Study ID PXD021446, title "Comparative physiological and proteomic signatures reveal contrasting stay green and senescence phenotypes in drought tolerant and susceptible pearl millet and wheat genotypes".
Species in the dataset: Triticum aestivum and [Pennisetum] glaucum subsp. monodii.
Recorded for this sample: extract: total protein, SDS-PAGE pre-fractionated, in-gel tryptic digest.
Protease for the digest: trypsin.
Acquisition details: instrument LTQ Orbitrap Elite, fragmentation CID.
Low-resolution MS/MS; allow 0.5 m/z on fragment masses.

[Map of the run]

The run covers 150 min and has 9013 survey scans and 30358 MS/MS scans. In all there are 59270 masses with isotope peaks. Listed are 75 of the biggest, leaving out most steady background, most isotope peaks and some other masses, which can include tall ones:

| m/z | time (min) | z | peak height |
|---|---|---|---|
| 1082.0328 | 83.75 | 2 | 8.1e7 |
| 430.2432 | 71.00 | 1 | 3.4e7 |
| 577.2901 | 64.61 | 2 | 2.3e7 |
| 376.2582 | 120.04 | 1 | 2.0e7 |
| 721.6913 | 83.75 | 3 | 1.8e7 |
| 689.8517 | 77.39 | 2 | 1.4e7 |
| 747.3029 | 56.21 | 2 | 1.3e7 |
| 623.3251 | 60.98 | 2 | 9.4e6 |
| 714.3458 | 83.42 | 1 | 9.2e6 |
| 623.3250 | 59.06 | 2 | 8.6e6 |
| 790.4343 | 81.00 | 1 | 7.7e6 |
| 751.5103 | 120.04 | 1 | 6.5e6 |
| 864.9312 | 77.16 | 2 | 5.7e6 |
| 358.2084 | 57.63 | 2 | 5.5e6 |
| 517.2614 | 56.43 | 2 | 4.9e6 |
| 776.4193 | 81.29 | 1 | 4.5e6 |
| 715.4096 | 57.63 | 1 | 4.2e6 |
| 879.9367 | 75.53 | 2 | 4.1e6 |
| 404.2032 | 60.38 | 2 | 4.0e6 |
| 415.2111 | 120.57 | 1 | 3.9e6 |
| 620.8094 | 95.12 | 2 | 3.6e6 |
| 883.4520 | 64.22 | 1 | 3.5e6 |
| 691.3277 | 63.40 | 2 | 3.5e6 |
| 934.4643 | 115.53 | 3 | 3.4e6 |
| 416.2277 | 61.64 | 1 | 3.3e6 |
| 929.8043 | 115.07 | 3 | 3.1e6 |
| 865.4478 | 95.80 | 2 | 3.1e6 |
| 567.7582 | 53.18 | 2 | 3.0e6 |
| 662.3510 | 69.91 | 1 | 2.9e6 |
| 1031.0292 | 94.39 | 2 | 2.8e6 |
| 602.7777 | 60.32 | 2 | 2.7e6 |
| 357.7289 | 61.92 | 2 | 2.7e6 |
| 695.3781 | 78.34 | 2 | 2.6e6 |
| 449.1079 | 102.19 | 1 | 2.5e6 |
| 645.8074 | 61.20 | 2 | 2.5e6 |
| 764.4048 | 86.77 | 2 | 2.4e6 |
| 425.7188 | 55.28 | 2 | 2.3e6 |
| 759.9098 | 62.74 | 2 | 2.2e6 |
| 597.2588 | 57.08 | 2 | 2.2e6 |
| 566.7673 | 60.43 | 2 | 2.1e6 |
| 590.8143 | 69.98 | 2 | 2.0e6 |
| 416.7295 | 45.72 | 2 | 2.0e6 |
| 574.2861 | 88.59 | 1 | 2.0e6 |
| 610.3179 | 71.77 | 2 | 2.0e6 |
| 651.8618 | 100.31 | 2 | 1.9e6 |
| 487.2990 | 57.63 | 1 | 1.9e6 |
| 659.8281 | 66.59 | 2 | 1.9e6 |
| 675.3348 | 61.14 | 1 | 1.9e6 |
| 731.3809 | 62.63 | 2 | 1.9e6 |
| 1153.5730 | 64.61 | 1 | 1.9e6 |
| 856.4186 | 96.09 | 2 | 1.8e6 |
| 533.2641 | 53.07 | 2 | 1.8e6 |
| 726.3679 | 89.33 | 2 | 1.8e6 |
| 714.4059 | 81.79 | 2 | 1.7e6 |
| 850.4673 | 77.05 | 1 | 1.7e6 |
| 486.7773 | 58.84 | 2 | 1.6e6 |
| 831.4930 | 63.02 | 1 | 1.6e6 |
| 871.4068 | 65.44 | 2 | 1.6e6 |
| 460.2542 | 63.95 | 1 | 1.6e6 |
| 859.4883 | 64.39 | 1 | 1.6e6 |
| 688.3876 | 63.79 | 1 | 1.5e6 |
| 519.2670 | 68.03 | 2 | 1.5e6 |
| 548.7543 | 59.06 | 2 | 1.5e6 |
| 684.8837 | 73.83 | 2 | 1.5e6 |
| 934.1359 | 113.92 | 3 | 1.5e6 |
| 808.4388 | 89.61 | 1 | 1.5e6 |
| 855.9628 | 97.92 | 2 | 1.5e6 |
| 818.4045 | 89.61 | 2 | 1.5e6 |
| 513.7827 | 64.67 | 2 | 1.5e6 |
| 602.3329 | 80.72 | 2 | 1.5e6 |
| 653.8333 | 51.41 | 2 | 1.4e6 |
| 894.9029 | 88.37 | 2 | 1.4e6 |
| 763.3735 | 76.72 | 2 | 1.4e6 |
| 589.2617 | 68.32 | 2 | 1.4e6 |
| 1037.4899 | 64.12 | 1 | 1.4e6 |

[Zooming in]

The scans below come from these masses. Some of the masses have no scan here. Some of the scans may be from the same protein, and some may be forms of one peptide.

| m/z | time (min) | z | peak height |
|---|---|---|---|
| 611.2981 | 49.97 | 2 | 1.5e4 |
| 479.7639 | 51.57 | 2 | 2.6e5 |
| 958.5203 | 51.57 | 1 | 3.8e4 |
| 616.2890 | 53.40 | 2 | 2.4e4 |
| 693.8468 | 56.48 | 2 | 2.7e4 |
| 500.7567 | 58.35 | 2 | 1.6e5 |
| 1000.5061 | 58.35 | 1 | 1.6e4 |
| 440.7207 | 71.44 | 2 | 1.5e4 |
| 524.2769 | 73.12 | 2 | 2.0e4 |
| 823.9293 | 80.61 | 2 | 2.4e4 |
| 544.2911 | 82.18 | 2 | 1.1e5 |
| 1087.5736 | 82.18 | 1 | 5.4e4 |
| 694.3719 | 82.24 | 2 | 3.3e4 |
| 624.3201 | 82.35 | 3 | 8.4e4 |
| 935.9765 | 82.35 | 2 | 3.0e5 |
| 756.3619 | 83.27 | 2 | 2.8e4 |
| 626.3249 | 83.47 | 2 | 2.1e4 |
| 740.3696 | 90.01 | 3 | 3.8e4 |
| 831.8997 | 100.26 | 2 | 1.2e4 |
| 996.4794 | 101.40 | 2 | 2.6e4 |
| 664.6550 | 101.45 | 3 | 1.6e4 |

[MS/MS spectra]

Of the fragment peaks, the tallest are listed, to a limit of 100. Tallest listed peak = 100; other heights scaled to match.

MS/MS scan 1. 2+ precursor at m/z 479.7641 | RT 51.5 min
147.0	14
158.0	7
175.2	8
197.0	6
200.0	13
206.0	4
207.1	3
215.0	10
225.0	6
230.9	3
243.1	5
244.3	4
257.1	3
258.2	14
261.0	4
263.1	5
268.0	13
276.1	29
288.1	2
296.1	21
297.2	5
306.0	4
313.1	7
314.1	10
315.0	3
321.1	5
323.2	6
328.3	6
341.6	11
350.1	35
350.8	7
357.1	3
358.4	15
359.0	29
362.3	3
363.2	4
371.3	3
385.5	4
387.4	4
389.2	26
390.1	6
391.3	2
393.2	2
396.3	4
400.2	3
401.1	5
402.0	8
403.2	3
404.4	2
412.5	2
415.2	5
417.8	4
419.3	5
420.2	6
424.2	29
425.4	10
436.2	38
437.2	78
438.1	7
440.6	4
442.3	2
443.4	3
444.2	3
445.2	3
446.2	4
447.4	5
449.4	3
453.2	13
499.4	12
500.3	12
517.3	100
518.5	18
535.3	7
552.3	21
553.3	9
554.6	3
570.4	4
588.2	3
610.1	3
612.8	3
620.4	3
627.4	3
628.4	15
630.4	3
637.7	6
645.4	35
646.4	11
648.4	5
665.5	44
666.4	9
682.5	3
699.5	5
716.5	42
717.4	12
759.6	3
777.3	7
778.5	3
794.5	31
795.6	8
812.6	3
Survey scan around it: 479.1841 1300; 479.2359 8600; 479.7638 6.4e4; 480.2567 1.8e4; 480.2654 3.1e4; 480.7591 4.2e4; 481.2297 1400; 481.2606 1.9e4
Peak labels: 147.0 y1; 276.1 y2; 389.2 y3; 517.3 y4; 645.4 y5; 716.5 y6; 359.0 y6 2+; 243.1 b2; 314.1 b3; 442.3 b4; 570.4 b5; 258.2 y2-H2O; 499.4 y4-H2O; 627.4 y5-H2O; 628.4 y5-NH3; 296.1 b3-H2O; 424.2 b4-H2O; 552.3 b5-H2O; 665.5 b6-H2O; 794.5 b7-H2O; 215.0 a2; 390.1 y3 isotope; 425.4 b4-H2O isotope; 518.5 y4 isotope; 553.3 b5-H2O isotope; 646.4 y5 isotope; 717.4 y6 isotope; 795.6 b7-H2O isotope
Proposed peptide: ELAQQIEK
Reliability: very likely, 95%
Protein: Eukaryotic initiation factor 4A (P41378, Triticum aestivum)

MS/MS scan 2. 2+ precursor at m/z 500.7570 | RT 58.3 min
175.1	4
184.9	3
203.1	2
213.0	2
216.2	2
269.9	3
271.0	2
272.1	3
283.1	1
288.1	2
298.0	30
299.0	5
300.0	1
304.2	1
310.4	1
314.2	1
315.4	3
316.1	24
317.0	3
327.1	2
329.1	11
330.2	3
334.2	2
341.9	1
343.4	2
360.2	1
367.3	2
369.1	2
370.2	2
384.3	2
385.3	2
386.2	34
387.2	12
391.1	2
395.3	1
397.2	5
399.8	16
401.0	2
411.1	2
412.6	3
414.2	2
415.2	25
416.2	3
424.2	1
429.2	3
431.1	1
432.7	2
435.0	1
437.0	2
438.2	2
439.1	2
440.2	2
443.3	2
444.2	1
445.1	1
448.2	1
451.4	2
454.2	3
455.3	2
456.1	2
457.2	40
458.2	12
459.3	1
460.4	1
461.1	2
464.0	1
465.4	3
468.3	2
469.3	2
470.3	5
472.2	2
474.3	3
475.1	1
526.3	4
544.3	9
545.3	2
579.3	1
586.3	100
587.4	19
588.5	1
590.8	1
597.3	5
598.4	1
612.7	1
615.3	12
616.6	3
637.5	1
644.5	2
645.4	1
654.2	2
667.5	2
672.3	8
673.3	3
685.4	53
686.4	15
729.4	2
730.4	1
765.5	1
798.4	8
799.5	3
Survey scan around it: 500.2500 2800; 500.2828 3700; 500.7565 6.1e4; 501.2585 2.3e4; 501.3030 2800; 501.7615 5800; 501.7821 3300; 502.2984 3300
Peak labels: 272.1 y2; 329.1 y3; 386.2 y4; 457.2 y5; 586.3 y6; 685.4 y7; 798.4 y8; 399.8 y8 2+; 203.1 b2; 316.1 b3; 415.2 b4; 544.3 b5; 615.3 b6; 672.3 b7; 369.1 y4-NH3; 298.0 b3-H2O; 397.2 b4-H2O; 526.3 b5-H2O; 597.3 b6-H2O; 416.2 b4 isotope; 458.2 y5 isotope; 545.3 b5 isotope; 587.4 y6 isotope; 598.4 b6-H2O isotope; 673.3 b7 isotope; 686.4 y7 isotope; 799.5 y8 isotope
Proposed peptide: DSLVEAGGPR
Reliability: near certain, 99%
Protein: Peroxidase (CFC21_026755, A0A9R1ELH5, Triticum aestivum)

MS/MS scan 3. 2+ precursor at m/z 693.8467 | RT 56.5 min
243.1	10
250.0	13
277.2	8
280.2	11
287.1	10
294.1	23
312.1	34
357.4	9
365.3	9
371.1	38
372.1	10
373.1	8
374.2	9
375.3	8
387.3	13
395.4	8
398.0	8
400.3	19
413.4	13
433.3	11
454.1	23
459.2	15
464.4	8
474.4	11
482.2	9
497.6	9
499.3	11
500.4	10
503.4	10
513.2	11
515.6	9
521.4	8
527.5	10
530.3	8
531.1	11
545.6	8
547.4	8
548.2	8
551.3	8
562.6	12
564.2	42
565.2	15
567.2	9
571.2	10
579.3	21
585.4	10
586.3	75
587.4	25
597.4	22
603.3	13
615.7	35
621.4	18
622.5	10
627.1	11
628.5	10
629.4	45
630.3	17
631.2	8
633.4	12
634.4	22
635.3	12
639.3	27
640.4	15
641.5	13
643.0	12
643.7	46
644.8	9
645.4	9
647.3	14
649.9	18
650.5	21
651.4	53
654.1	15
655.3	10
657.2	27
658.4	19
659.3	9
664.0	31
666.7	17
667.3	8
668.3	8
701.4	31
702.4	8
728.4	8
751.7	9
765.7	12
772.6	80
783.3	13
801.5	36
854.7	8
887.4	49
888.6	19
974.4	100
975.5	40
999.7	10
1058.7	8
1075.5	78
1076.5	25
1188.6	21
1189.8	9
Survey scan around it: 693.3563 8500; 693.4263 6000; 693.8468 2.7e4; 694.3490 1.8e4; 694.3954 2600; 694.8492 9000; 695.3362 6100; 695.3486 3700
Peak labels: 371.1 y3; 499.3 y4; 586.3 y5; 701.4 y6; 772.6 y7; 887.4 y8; 974.4 y9; 1075.5 y10; 1188.6 y11; 643.7 y12 2+; 312.1 b3; 801.5 b8; 294.1 b3-H2O; 395.4 b4-H2O; 668.3 b7-H2O; 783.3 b8-H2O; 482.2 b5-H2O or y4-NH3; 372.1 y3 isotope; 587.4 y5 isotope; 702.4 y6 isotope; 975.5 y9 isotope; 1076.5 y10 isotope
Proposed peptide: TPLTSDADSQPVR
Reliability: near certain, 99%
Protein: FYVE-type domain-containing protein (A0A3B6TSG4, Triticum aestivum)

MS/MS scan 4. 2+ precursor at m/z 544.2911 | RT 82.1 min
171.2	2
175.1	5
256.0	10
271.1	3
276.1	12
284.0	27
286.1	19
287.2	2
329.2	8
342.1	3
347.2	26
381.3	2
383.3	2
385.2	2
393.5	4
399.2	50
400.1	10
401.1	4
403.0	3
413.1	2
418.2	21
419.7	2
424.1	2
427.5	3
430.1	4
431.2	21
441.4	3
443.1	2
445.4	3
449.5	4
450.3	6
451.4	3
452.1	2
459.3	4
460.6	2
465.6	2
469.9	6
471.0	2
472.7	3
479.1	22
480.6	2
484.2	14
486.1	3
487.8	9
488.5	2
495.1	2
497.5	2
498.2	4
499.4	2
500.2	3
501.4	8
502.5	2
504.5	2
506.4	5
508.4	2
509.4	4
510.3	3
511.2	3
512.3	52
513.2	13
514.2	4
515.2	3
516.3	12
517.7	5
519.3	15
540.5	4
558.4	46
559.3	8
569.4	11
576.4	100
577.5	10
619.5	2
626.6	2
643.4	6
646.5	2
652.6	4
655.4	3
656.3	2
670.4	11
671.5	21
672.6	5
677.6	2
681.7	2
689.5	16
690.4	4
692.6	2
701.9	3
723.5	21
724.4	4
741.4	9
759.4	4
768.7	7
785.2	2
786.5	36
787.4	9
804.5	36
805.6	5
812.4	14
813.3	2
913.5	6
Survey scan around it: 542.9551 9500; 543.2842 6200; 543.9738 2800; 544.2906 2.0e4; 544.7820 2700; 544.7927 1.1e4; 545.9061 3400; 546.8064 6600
Peak labels: 175.1 y1; 276.1 y2; 347.2 y3; 418.2 y4; 519.3 y5; 576.4 y6; 689.5 y7; 804.5 y8; 487.8 y10 2+; 171.2 b2; 284.0 b3; 399.2 b4; 512.3 b5; 569.4 b6; 670.4 b7; 741.4 b8; 812.4 b9; 913.5 b10; 329.2 y3-H2O; 671.5 y7-H2O; 381.3 b4-H2O; 723.5 b8-H2O; 400.1 b4 isotope; 513.2 b5 isotope; 577.5 y6 isotope; 672.6 y7-H2O isotope; 690.4 y7 isotope; 724.4 b8-H2O isotope; 805.6 y8 isotope; 813.3 b9 isotope
Proposed peptide: [Acetyl]-AGLDLGTAATR
Reliability: near certain, 99%
Protein: PPC domain-containing protein (CFC21_018851, A0A9R1E4E2, Triticum aestivum)

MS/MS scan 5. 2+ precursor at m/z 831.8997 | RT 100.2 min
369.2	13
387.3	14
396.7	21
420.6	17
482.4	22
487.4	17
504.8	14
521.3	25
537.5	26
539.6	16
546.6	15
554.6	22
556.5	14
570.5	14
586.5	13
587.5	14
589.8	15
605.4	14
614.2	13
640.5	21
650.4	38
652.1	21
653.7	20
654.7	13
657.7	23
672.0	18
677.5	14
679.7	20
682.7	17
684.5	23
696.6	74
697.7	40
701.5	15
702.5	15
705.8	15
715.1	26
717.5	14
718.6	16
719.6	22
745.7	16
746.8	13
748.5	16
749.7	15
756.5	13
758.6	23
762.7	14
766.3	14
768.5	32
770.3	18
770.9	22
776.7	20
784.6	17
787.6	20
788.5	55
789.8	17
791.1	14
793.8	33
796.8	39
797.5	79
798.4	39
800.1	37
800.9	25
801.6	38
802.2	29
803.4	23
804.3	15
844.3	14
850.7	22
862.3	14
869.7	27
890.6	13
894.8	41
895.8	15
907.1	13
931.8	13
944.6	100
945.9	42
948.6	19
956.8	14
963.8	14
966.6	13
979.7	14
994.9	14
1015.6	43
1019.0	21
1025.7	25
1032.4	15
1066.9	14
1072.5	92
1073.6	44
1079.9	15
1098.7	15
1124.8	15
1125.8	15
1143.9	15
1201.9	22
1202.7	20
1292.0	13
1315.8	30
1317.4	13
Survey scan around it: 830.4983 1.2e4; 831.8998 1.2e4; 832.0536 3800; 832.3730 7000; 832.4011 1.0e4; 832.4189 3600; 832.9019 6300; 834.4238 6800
Peak labels: 521.3 y4; 650.4 y5; 797.5 y6; 944.6 y7; 1015.6 y8; 1072.5 y9; 1315.8 y11; 701.5 b7-H2O; 798.4 y6 isotope; 1073.6 y9 isotope
Proposed peptide: FSLNEGAFFEQFAR
Reliability: near certain, 99%
Protein: Peroxidase (CFC21_026755, A0A9R1ELH5, Triticum aestivum)

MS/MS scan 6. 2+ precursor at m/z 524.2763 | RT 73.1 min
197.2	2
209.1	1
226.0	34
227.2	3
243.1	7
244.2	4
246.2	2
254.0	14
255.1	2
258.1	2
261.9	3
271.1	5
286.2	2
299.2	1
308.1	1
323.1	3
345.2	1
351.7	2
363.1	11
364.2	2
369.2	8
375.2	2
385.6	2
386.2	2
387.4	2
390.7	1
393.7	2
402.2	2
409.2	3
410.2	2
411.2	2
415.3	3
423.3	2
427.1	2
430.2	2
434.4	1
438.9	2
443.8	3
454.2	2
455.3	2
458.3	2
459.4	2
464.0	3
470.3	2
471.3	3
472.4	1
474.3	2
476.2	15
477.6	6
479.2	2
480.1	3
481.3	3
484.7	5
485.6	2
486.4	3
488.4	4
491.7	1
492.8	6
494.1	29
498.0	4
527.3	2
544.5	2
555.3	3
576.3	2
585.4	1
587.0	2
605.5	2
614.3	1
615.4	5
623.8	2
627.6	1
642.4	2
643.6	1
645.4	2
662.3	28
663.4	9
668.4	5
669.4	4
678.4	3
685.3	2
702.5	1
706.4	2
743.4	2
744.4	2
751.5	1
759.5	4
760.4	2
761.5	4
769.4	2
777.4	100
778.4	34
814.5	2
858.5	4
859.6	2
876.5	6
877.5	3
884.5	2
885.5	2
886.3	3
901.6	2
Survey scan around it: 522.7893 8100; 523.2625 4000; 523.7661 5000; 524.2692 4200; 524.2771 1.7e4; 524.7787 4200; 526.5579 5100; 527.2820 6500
Peak labels: 363.1 y3; 476.2 y4; 662.3 y5; 777.4 y6; 876.5 y7; 271.1 b2; 386.2 b3; 458.3 y4-H2O; 254.0 b2-NH3; 369.2 b3-NH3; 555.3 b4-NH3; 884.5 b7-NH3; 364.2 y3 isotope; 663.4 y5 isotope; 778.4 y6 isotope; 877.5 y7 isotope
Proposed peptide: K[Carbamyl]VDWLTDK
Reliability: toss-up, 60%
Lower-ranked matches: [Carbamyl]-KVDWLTDK, long shot, 30%
Too few site-determining ions to place the modification firmly.
Protein: Eukaryotic initiation factor 4A (P41378, Triticum aestivum)

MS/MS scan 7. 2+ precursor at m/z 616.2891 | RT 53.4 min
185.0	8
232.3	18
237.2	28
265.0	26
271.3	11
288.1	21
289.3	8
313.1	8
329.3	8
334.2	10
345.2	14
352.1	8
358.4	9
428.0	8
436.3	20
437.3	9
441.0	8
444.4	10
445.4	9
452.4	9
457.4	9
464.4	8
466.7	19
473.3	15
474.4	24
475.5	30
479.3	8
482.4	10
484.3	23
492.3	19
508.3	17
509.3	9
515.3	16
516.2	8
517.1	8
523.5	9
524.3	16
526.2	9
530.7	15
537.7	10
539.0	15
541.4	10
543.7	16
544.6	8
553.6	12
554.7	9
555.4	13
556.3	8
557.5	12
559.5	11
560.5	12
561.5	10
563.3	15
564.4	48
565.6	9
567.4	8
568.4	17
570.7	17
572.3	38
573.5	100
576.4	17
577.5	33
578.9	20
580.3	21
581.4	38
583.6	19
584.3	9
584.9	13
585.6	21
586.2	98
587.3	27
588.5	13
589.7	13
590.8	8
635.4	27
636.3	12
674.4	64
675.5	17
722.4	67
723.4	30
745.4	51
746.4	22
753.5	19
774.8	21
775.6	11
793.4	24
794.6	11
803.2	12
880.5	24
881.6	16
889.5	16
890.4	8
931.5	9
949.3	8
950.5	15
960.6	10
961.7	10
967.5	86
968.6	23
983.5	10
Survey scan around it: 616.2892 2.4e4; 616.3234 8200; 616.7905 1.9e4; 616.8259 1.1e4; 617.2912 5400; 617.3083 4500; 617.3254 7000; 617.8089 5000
Peak labels: 436.3 y3; 564.4 y4; 635.4 y5; 722.4 y6; 793.4 y7; 880.5 y8; 441.0 y8 2+; 967.5 y9; 334.2 b3-H2O; 492.3 b5-H2O; 237.2 a2; 636.3 y5 isotope; 723.4 y6 isotope; 881.6 y8 isotope; 968.6 y9 isotope
Proposed peptide: TYSSASAQFNR
Reliability: near certain, 99%
Protein: Peroxidase (LOC123051570, A0A3B6DAJ7, Triticum aestivum)

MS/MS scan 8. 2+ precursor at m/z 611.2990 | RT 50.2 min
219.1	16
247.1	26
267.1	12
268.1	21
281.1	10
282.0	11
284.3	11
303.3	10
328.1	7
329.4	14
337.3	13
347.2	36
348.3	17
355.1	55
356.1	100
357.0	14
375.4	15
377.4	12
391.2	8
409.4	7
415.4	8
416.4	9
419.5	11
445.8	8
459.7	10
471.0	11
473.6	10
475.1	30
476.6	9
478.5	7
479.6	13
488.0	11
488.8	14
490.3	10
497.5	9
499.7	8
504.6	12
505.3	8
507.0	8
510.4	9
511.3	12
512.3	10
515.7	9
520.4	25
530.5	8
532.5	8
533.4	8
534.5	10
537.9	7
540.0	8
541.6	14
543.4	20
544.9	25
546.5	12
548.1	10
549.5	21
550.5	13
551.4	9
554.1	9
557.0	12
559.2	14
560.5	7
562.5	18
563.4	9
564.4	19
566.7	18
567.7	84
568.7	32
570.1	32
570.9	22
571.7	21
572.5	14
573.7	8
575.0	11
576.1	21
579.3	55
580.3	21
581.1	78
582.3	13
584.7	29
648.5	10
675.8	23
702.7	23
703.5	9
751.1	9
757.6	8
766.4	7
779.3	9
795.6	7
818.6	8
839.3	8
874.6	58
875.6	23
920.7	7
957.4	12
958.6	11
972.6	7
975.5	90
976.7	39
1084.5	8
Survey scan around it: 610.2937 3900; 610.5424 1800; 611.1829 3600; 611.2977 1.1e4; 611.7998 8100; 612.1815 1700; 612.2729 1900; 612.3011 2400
Peak labels: 347.2 y3; 409.4 y7 2+; 874.6 y8; 975.5 y9; 537.9 y10 2+; 247.1 b2; 520.4 b5; 976.7 y9 isotope
Proposed peptide: M[Oxidation]VTGDNLQTAR
Reliability: near certain, 99%
Protein: Calcium-transporting ATPase (LOC123046527, A0A3B6CC16, Triticum aestivum)

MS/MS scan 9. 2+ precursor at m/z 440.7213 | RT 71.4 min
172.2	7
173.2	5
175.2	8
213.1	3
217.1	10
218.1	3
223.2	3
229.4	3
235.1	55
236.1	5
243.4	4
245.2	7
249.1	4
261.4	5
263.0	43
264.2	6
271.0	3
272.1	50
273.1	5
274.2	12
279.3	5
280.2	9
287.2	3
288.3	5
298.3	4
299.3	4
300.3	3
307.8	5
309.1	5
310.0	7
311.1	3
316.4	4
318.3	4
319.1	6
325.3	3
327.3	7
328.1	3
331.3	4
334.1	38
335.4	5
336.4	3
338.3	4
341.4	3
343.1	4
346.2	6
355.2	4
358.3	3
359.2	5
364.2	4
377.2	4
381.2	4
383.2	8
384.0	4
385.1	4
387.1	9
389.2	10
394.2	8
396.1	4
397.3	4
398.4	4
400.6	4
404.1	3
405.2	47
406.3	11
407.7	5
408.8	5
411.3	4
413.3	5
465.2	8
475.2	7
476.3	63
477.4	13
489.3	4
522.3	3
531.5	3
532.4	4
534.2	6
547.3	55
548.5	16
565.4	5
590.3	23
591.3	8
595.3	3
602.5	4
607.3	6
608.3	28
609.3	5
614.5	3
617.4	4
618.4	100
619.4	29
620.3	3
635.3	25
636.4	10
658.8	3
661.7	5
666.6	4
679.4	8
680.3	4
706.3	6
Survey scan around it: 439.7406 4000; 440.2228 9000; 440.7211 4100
Peak labels: 175.2 y1; 274.2 y2; 476.3 y4; 547.3 y5; 618.4 y6; 383.2 y7 2+; 263.0 b2; 334.1 b3; 607.3 b6; 706.3 b7; 387.1 b4-H2O; 235.1 a2; 405.2 b4 or y3; 477.4 y4 isotope; 619.4 y6 isotope
Proposed peptide: DFAAAMVR
Reliability: near certain, 99%
Protein: Peroxidase (LOC123051570, A0A3B6DAJ7, Triticum aestivum)

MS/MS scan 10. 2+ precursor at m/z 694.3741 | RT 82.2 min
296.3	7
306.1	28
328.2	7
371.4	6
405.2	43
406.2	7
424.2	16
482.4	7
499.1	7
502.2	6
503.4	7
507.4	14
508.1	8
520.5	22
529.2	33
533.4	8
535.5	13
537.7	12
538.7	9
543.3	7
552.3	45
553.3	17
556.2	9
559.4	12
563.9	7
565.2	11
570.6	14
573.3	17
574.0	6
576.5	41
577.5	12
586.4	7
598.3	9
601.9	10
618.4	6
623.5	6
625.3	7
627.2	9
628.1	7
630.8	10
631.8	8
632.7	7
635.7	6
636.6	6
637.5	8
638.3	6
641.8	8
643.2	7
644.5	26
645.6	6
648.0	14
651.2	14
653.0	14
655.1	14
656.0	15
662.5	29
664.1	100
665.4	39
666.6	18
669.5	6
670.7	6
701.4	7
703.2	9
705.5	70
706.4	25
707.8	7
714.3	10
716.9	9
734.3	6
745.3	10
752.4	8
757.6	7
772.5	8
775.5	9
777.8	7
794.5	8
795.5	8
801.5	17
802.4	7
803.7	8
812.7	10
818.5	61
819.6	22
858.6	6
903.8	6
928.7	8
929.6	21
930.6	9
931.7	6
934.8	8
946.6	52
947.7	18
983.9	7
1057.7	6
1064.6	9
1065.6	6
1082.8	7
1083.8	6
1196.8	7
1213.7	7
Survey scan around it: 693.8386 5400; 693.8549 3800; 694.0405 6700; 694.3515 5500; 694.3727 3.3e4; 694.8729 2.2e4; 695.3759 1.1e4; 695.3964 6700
Relative to scan 1, the neutral mass is about 429.22 Da heavier. Shifted by that mass: scan 1's y1 to 576.5 (y4 here), y2 to 705.5 (y5 here), y3 to 818.5 (y6 here), y4 to 946.6 (y7 here).
Peak labels: 306.1 y2; 405.2 y3; 576.5 y4; 705.5 y5; 818.5 y6; 946.6 y7; 1082.8 b9; 1213.7 b10; 559.4 y4-NH3; 801.5 y6-NH3; 929.6 y7-NH3; 1057.7 y8-NH3; 296.3 b3-H2O; 424.2 b4-H2O; 552.3 b5-H2O; 665.4 b6-H2O; 794.5 b7-H2O; 795.5 b7-NH3; 1064.6 b9-H2O; 406.2 y3 isotope; 553.3 b5-H2O isotope; 577.5 y4 isotope; 666.6 b6-H2O isotope; 706.4 y5 isotope; 802.4 y6-NH3 isotope; 819.6 y6 isotope; 930.6 y7-NH3 isotope; 947.7 y7 isotope; 1083.8 b9 isotope
Proposed peptide: ELAQQIEK[Carbamyl]VMR
Reliability: very likely, 90%
Protein: Eukaryotic initiation factor 4A (P41378, Triticum aestivum)

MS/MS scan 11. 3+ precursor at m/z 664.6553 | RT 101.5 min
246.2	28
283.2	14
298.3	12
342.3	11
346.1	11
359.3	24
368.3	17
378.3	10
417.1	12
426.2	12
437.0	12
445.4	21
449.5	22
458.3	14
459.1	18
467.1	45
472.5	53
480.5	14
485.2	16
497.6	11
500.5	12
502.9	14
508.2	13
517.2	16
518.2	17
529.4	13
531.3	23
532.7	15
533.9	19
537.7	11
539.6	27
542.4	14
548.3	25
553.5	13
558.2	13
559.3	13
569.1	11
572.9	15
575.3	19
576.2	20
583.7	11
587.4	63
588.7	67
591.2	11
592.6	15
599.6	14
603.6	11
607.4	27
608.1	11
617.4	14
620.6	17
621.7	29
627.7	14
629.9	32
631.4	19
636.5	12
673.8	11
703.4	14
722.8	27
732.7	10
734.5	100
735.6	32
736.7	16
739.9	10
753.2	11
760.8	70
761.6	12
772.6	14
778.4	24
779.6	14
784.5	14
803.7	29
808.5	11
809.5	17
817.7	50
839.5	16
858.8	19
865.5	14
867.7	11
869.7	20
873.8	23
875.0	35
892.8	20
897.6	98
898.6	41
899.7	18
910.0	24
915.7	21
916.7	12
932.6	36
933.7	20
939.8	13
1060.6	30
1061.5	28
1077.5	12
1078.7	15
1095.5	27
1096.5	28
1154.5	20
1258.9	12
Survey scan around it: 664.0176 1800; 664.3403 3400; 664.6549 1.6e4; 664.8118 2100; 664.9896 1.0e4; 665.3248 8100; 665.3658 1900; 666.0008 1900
Peak labels: 246.2 y2; 359.3 y3; 472.5 y4; 587.4 y5; 734.5 y6; 1060.6 y8; 673.8 y10 2+; 932.6 b8; 467.1 b8 2+; 1095.5 b9; 548.3 b9 2+; 629.9 b10 2+; 703.4 b11 2+; 760.8 b12 2+; 817.7 b13 2+; 897.6 y7 or y14 2+; 735.6 y6 isotope; 933.7 b8 isotope
Proposed peptide: TPDAFDNK[Carbamyl]YYFDLIAR
Reliability: very likely, 90%
Protein: Peroxidase (CFC21_026755, A0A9R1ELH5, Triticum aestivum)

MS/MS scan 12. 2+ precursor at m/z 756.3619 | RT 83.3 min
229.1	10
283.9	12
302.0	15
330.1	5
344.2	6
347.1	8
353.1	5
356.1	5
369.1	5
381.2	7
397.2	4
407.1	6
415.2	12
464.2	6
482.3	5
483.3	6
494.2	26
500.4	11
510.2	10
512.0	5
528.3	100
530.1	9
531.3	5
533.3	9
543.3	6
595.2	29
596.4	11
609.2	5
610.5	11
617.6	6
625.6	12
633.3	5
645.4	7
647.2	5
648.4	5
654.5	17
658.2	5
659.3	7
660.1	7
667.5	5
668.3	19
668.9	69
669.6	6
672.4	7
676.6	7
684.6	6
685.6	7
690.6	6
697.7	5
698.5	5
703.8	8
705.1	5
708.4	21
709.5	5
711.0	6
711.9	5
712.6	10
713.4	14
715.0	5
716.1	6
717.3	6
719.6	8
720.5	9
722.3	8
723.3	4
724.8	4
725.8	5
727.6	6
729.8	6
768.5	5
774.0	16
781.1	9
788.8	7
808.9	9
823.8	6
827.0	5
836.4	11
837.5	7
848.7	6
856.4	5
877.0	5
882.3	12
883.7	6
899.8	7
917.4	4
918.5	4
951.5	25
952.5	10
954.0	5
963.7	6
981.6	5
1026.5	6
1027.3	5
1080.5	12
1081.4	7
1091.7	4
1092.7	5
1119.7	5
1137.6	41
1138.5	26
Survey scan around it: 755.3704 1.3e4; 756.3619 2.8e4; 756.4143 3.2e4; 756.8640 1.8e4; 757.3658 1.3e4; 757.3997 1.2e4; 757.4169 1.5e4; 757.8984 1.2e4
Peak labels: 494.2 y4; 595.2 y5; 708.4 y6; 836.4 y7; 951.5 y8; 1080.5 y9; 1137.6 y10; 654.5 y12 2+; 917.4 b9; 415.2 b5-NH3; 543.3 b6-H2O; 658.2 b7-H2O; 533.3 a6; 648.4 a7; 709.5 y6 isotope; 837.5 y7 isotope; 952.5 y8 isotope; 1081.4 y9 isotope; 1138.5 y10 isotope
Proposed peptide: GFGIGEDQLTSMTR
Reliability: near certain, 99%
Protein: a variant or close relative of Calcium-transporting ATPase (LOC123046527, A0A3B6CC16, Triticum aestivum)

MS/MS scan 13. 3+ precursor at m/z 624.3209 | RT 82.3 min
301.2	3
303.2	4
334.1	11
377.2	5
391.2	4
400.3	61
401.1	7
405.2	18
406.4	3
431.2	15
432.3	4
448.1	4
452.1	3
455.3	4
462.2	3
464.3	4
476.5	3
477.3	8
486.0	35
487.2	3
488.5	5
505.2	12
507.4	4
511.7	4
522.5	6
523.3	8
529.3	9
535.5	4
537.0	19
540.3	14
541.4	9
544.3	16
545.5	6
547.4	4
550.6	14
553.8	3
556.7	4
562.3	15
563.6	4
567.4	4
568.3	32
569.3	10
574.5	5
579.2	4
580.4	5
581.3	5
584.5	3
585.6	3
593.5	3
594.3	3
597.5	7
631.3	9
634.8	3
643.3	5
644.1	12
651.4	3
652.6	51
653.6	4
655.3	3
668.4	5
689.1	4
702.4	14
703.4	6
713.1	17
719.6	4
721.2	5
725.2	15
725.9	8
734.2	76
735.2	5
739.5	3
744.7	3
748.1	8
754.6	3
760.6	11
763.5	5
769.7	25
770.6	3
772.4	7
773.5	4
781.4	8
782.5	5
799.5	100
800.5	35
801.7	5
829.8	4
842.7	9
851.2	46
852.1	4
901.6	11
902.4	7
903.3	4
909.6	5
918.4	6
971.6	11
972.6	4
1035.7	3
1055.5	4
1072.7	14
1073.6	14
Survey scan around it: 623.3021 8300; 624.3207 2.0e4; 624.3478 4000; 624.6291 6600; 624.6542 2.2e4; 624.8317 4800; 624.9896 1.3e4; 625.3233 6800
Peak labels: 303.2 y2; 431.2 y3; 544.3 y4; 702.4 y6; 799.5 y7; 400.3 y7 2+; 486.0 y8 2+; 550.6 y9 2+; 652.6 y11 2+; 734.2 y12 2+; 769.7 y13 2+; 851.2 y14 2+; 334.1 b3; 405.2 b4; 568.3 b5; 772.4 b7; 1072.7 b9; 537.0 b9 2+; 781.4 y7-H2O; 760.6 y13-H2O 2+; 540.3 a5; 406.4 b4 isotope; 432.3 y3 isotope; 545.5 y4 isotope; 569.3 b5 isotope; 703.4 y6 isotope; 773.5 b7 isotope; 800.5 y7 isotope
Proposed peptide: GIYAYGFEK[Carbamyl]PSAIQQR
Reliability: very likely, 90%
Protein: Eukaryotic initiation factor 4A (P41378, Triticum aestivum)

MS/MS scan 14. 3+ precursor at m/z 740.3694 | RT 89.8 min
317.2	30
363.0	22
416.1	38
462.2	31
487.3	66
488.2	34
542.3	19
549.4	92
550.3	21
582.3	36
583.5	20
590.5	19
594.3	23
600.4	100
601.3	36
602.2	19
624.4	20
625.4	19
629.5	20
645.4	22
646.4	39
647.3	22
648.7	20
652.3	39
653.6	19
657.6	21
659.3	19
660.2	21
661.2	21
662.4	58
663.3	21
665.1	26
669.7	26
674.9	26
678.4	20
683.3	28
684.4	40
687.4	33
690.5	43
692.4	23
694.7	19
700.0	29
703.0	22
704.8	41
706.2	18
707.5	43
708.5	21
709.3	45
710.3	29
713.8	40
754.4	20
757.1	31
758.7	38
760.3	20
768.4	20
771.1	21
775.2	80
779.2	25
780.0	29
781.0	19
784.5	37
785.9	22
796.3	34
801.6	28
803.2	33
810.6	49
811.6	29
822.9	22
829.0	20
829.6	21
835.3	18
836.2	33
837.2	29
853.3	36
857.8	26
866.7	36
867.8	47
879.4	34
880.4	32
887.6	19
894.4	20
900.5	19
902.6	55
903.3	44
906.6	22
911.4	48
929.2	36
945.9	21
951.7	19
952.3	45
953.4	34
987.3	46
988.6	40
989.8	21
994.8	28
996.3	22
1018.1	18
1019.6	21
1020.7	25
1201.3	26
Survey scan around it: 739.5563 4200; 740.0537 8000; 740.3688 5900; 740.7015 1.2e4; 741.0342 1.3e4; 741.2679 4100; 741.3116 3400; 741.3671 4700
Peak labels: 363.0 y3; 462.2 y4; 549.4 y5; 662.4 y6; 1019.6 y9; 624.4 y11 2+; 687.4 b6; 836.2 b14 2+; 879.4 b15 2+; 929.2 b16 2+; 994.8 b17 2+; 645.4 y6-NH3; 550.3 y5 isotope; 663.3 y6 isotope
Proposed peptide: ELSDLEREEVADK[Carbamyl]ISVMGR
Reliability: likely, 75%
Protein: Calcium-transporting ATPase (LOC123046527, A0A3B6CC16, Triticum aestivum), if the peptide is right

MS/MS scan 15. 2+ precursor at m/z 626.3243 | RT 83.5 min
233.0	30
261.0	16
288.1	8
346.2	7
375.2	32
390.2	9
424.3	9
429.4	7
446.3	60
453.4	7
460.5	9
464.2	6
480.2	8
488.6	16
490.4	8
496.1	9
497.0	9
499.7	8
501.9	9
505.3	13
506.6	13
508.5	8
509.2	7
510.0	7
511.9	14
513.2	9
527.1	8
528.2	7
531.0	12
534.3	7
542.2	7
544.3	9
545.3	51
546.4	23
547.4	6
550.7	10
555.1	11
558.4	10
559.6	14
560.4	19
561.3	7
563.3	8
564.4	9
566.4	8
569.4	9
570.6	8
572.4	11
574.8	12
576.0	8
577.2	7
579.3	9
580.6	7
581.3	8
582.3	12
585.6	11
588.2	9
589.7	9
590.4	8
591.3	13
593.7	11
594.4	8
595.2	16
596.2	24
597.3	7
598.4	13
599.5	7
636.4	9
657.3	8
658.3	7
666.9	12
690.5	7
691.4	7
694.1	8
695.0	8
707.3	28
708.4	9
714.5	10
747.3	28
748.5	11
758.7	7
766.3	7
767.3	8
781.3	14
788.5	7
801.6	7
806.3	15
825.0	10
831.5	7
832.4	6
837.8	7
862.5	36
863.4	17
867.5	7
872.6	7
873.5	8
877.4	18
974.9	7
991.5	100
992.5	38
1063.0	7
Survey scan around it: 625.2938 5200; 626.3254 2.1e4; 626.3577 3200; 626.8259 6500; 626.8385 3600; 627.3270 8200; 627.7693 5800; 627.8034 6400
Peak labels: 288.1 y2; 375.2 y3; 446.3 y4; 545.3 y5; 747.3 y7; 862.5 y8; 991.5 y9; 261.0 b2; 390.2 b3; 505.3 b4; 636.4 b5; 707.3 b6; 806.3 b7; 877.4 b8; 598.4 y6-H2O; 233.0 a2; 546.4 y5 isotope; 599.5 y6-H2O isotope; 708.4 b6 isotope; 748.5 y7 isotope; 863.4 y8 isotope; 992.5 y9 isotope
Proposed peptide: FIEDMAVASLR
Reliability: near certain, 99%
Protein: Calcium-transporting ATPase (LOC123046527, A0A3B6CC16, Triticum aestivum)

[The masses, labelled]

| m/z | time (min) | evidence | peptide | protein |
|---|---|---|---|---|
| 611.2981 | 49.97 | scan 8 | M[Oxidation]VTGDNLQTAR | Calcium-transporting ATPase (A0A3B6CC16) |
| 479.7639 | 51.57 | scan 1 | ELAQQIEK | Eukaryotic initiation factor 4A (P41378) |
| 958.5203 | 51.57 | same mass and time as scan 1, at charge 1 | ELAQQIEK | Eukaryotic initiation factor 4A (P41378) |
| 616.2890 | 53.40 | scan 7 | TYSSASAQFNR | Peroxidase (A0A3B6DAJ7) |
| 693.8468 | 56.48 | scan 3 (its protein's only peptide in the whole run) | TPLTSDADSQPVR | FYVE-type domain-containing protein (A0A3B6TSG4) (rests on one peptide) |
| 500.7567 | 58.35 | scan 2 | DSLVEAGGPR | Peroxidase (A0A9R1ELH5) |
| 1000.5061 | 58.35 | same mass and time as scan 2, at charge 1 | DSLVEAGGPR | Peroxidase (A0A9R1ELH5) |
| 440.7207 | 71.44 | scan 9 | DFAAAMVR | Peroxidase (A0A3B6DAJ7) |
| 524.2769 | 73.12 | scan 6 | K[Carbamyl]VDWLTDK (site uncertain) | Eukaryotic initiation factor 4A (P41378) |
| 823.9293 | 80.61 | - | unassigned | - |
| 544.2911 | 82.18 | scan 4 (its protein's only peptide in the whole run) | [Acetyl]-AGLDLGTAATR | PPC domain-containing protein (A0A9R1E4E2) (rests on one peptide) |
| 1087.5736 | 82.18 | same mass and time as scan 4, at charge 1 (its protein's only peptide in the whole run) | [Acetyl]-AGLDLGTAATR | PPC domain-containing protein (A0A9R1E4E2) (rests on one peptide) |
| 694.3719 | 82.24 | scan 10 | ELAQQIEK[Carbamyl]VMR | Eukaryotic initiation factor 4A (P41378) |
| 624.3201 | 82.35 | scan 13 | GIYAYGFEK[Carbamyl]PSAIQQR | Eukaryotic initiation factor 4A (P41378) |
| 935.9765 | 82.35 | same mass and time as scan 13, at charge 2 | GIYAYGFEK[Carbamyl]PSAIQQR | Eukaryotic initiation factor 4A (P41378) |
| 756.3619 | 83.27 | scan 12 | GFGIGEDQLTSMTR | a variant or close relative of Calcium-transporting ATPase (A0A3B6CC16) |
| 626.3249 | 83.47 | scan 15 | FIEDMAVASLR | Calcium-transporting ATPase (A0A3B6CC16) |
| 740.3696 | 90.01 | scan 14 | ELSDLEREEVADK[Carbamyl]ISVMGR (uncertain) | Calcium-transporting ATPase (A0A3B6CC16), if the peptide is right |
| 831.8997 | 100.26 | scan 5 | FSLNEGAFFEQFAR | Peroxidase (A0A9R1ELH5) |
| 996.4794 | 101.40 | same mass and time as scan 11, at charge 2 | TPDAFDNK[Carbamyl]YYFDLIAR | Peroxidase (A0A9R1ELH5) |
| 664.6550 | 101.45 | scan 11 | TPDAFDNK[Carbamyl]YYFDLIAR | Peroxidase (A0A9R1ELH5) |

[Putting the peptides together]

- Scans 1, 6, 10 and 13: 4 peptides of Eukaryotic initiation factor 4A (P41378, Triticum aestivum). These scans cover residues 55-70, 120-130 and 292-299 of its 414 residues.
- Scans 2, 5 and 11: 3 peptides of Peroxidase (CFC21_026755, A0A9R1ELH5, Triticum aestivum). These scans cover residues 129-138, 244-259 and 282-295 of its 341 residues.
- Scans 7 and 9: 2 peptides of Peroxidase (LOC123051570, A0A3B6DAJ7, Triticum aestivum). These scans cover residues 281-299 of its 321 residues.
- Scans 8, 12 and 15: 3 peptides of Calcium-transporting ATPase (LOC123046527, A0A3B6CC16, Triticum aestivum) or of its close relatives. Scan 14 may belong here too.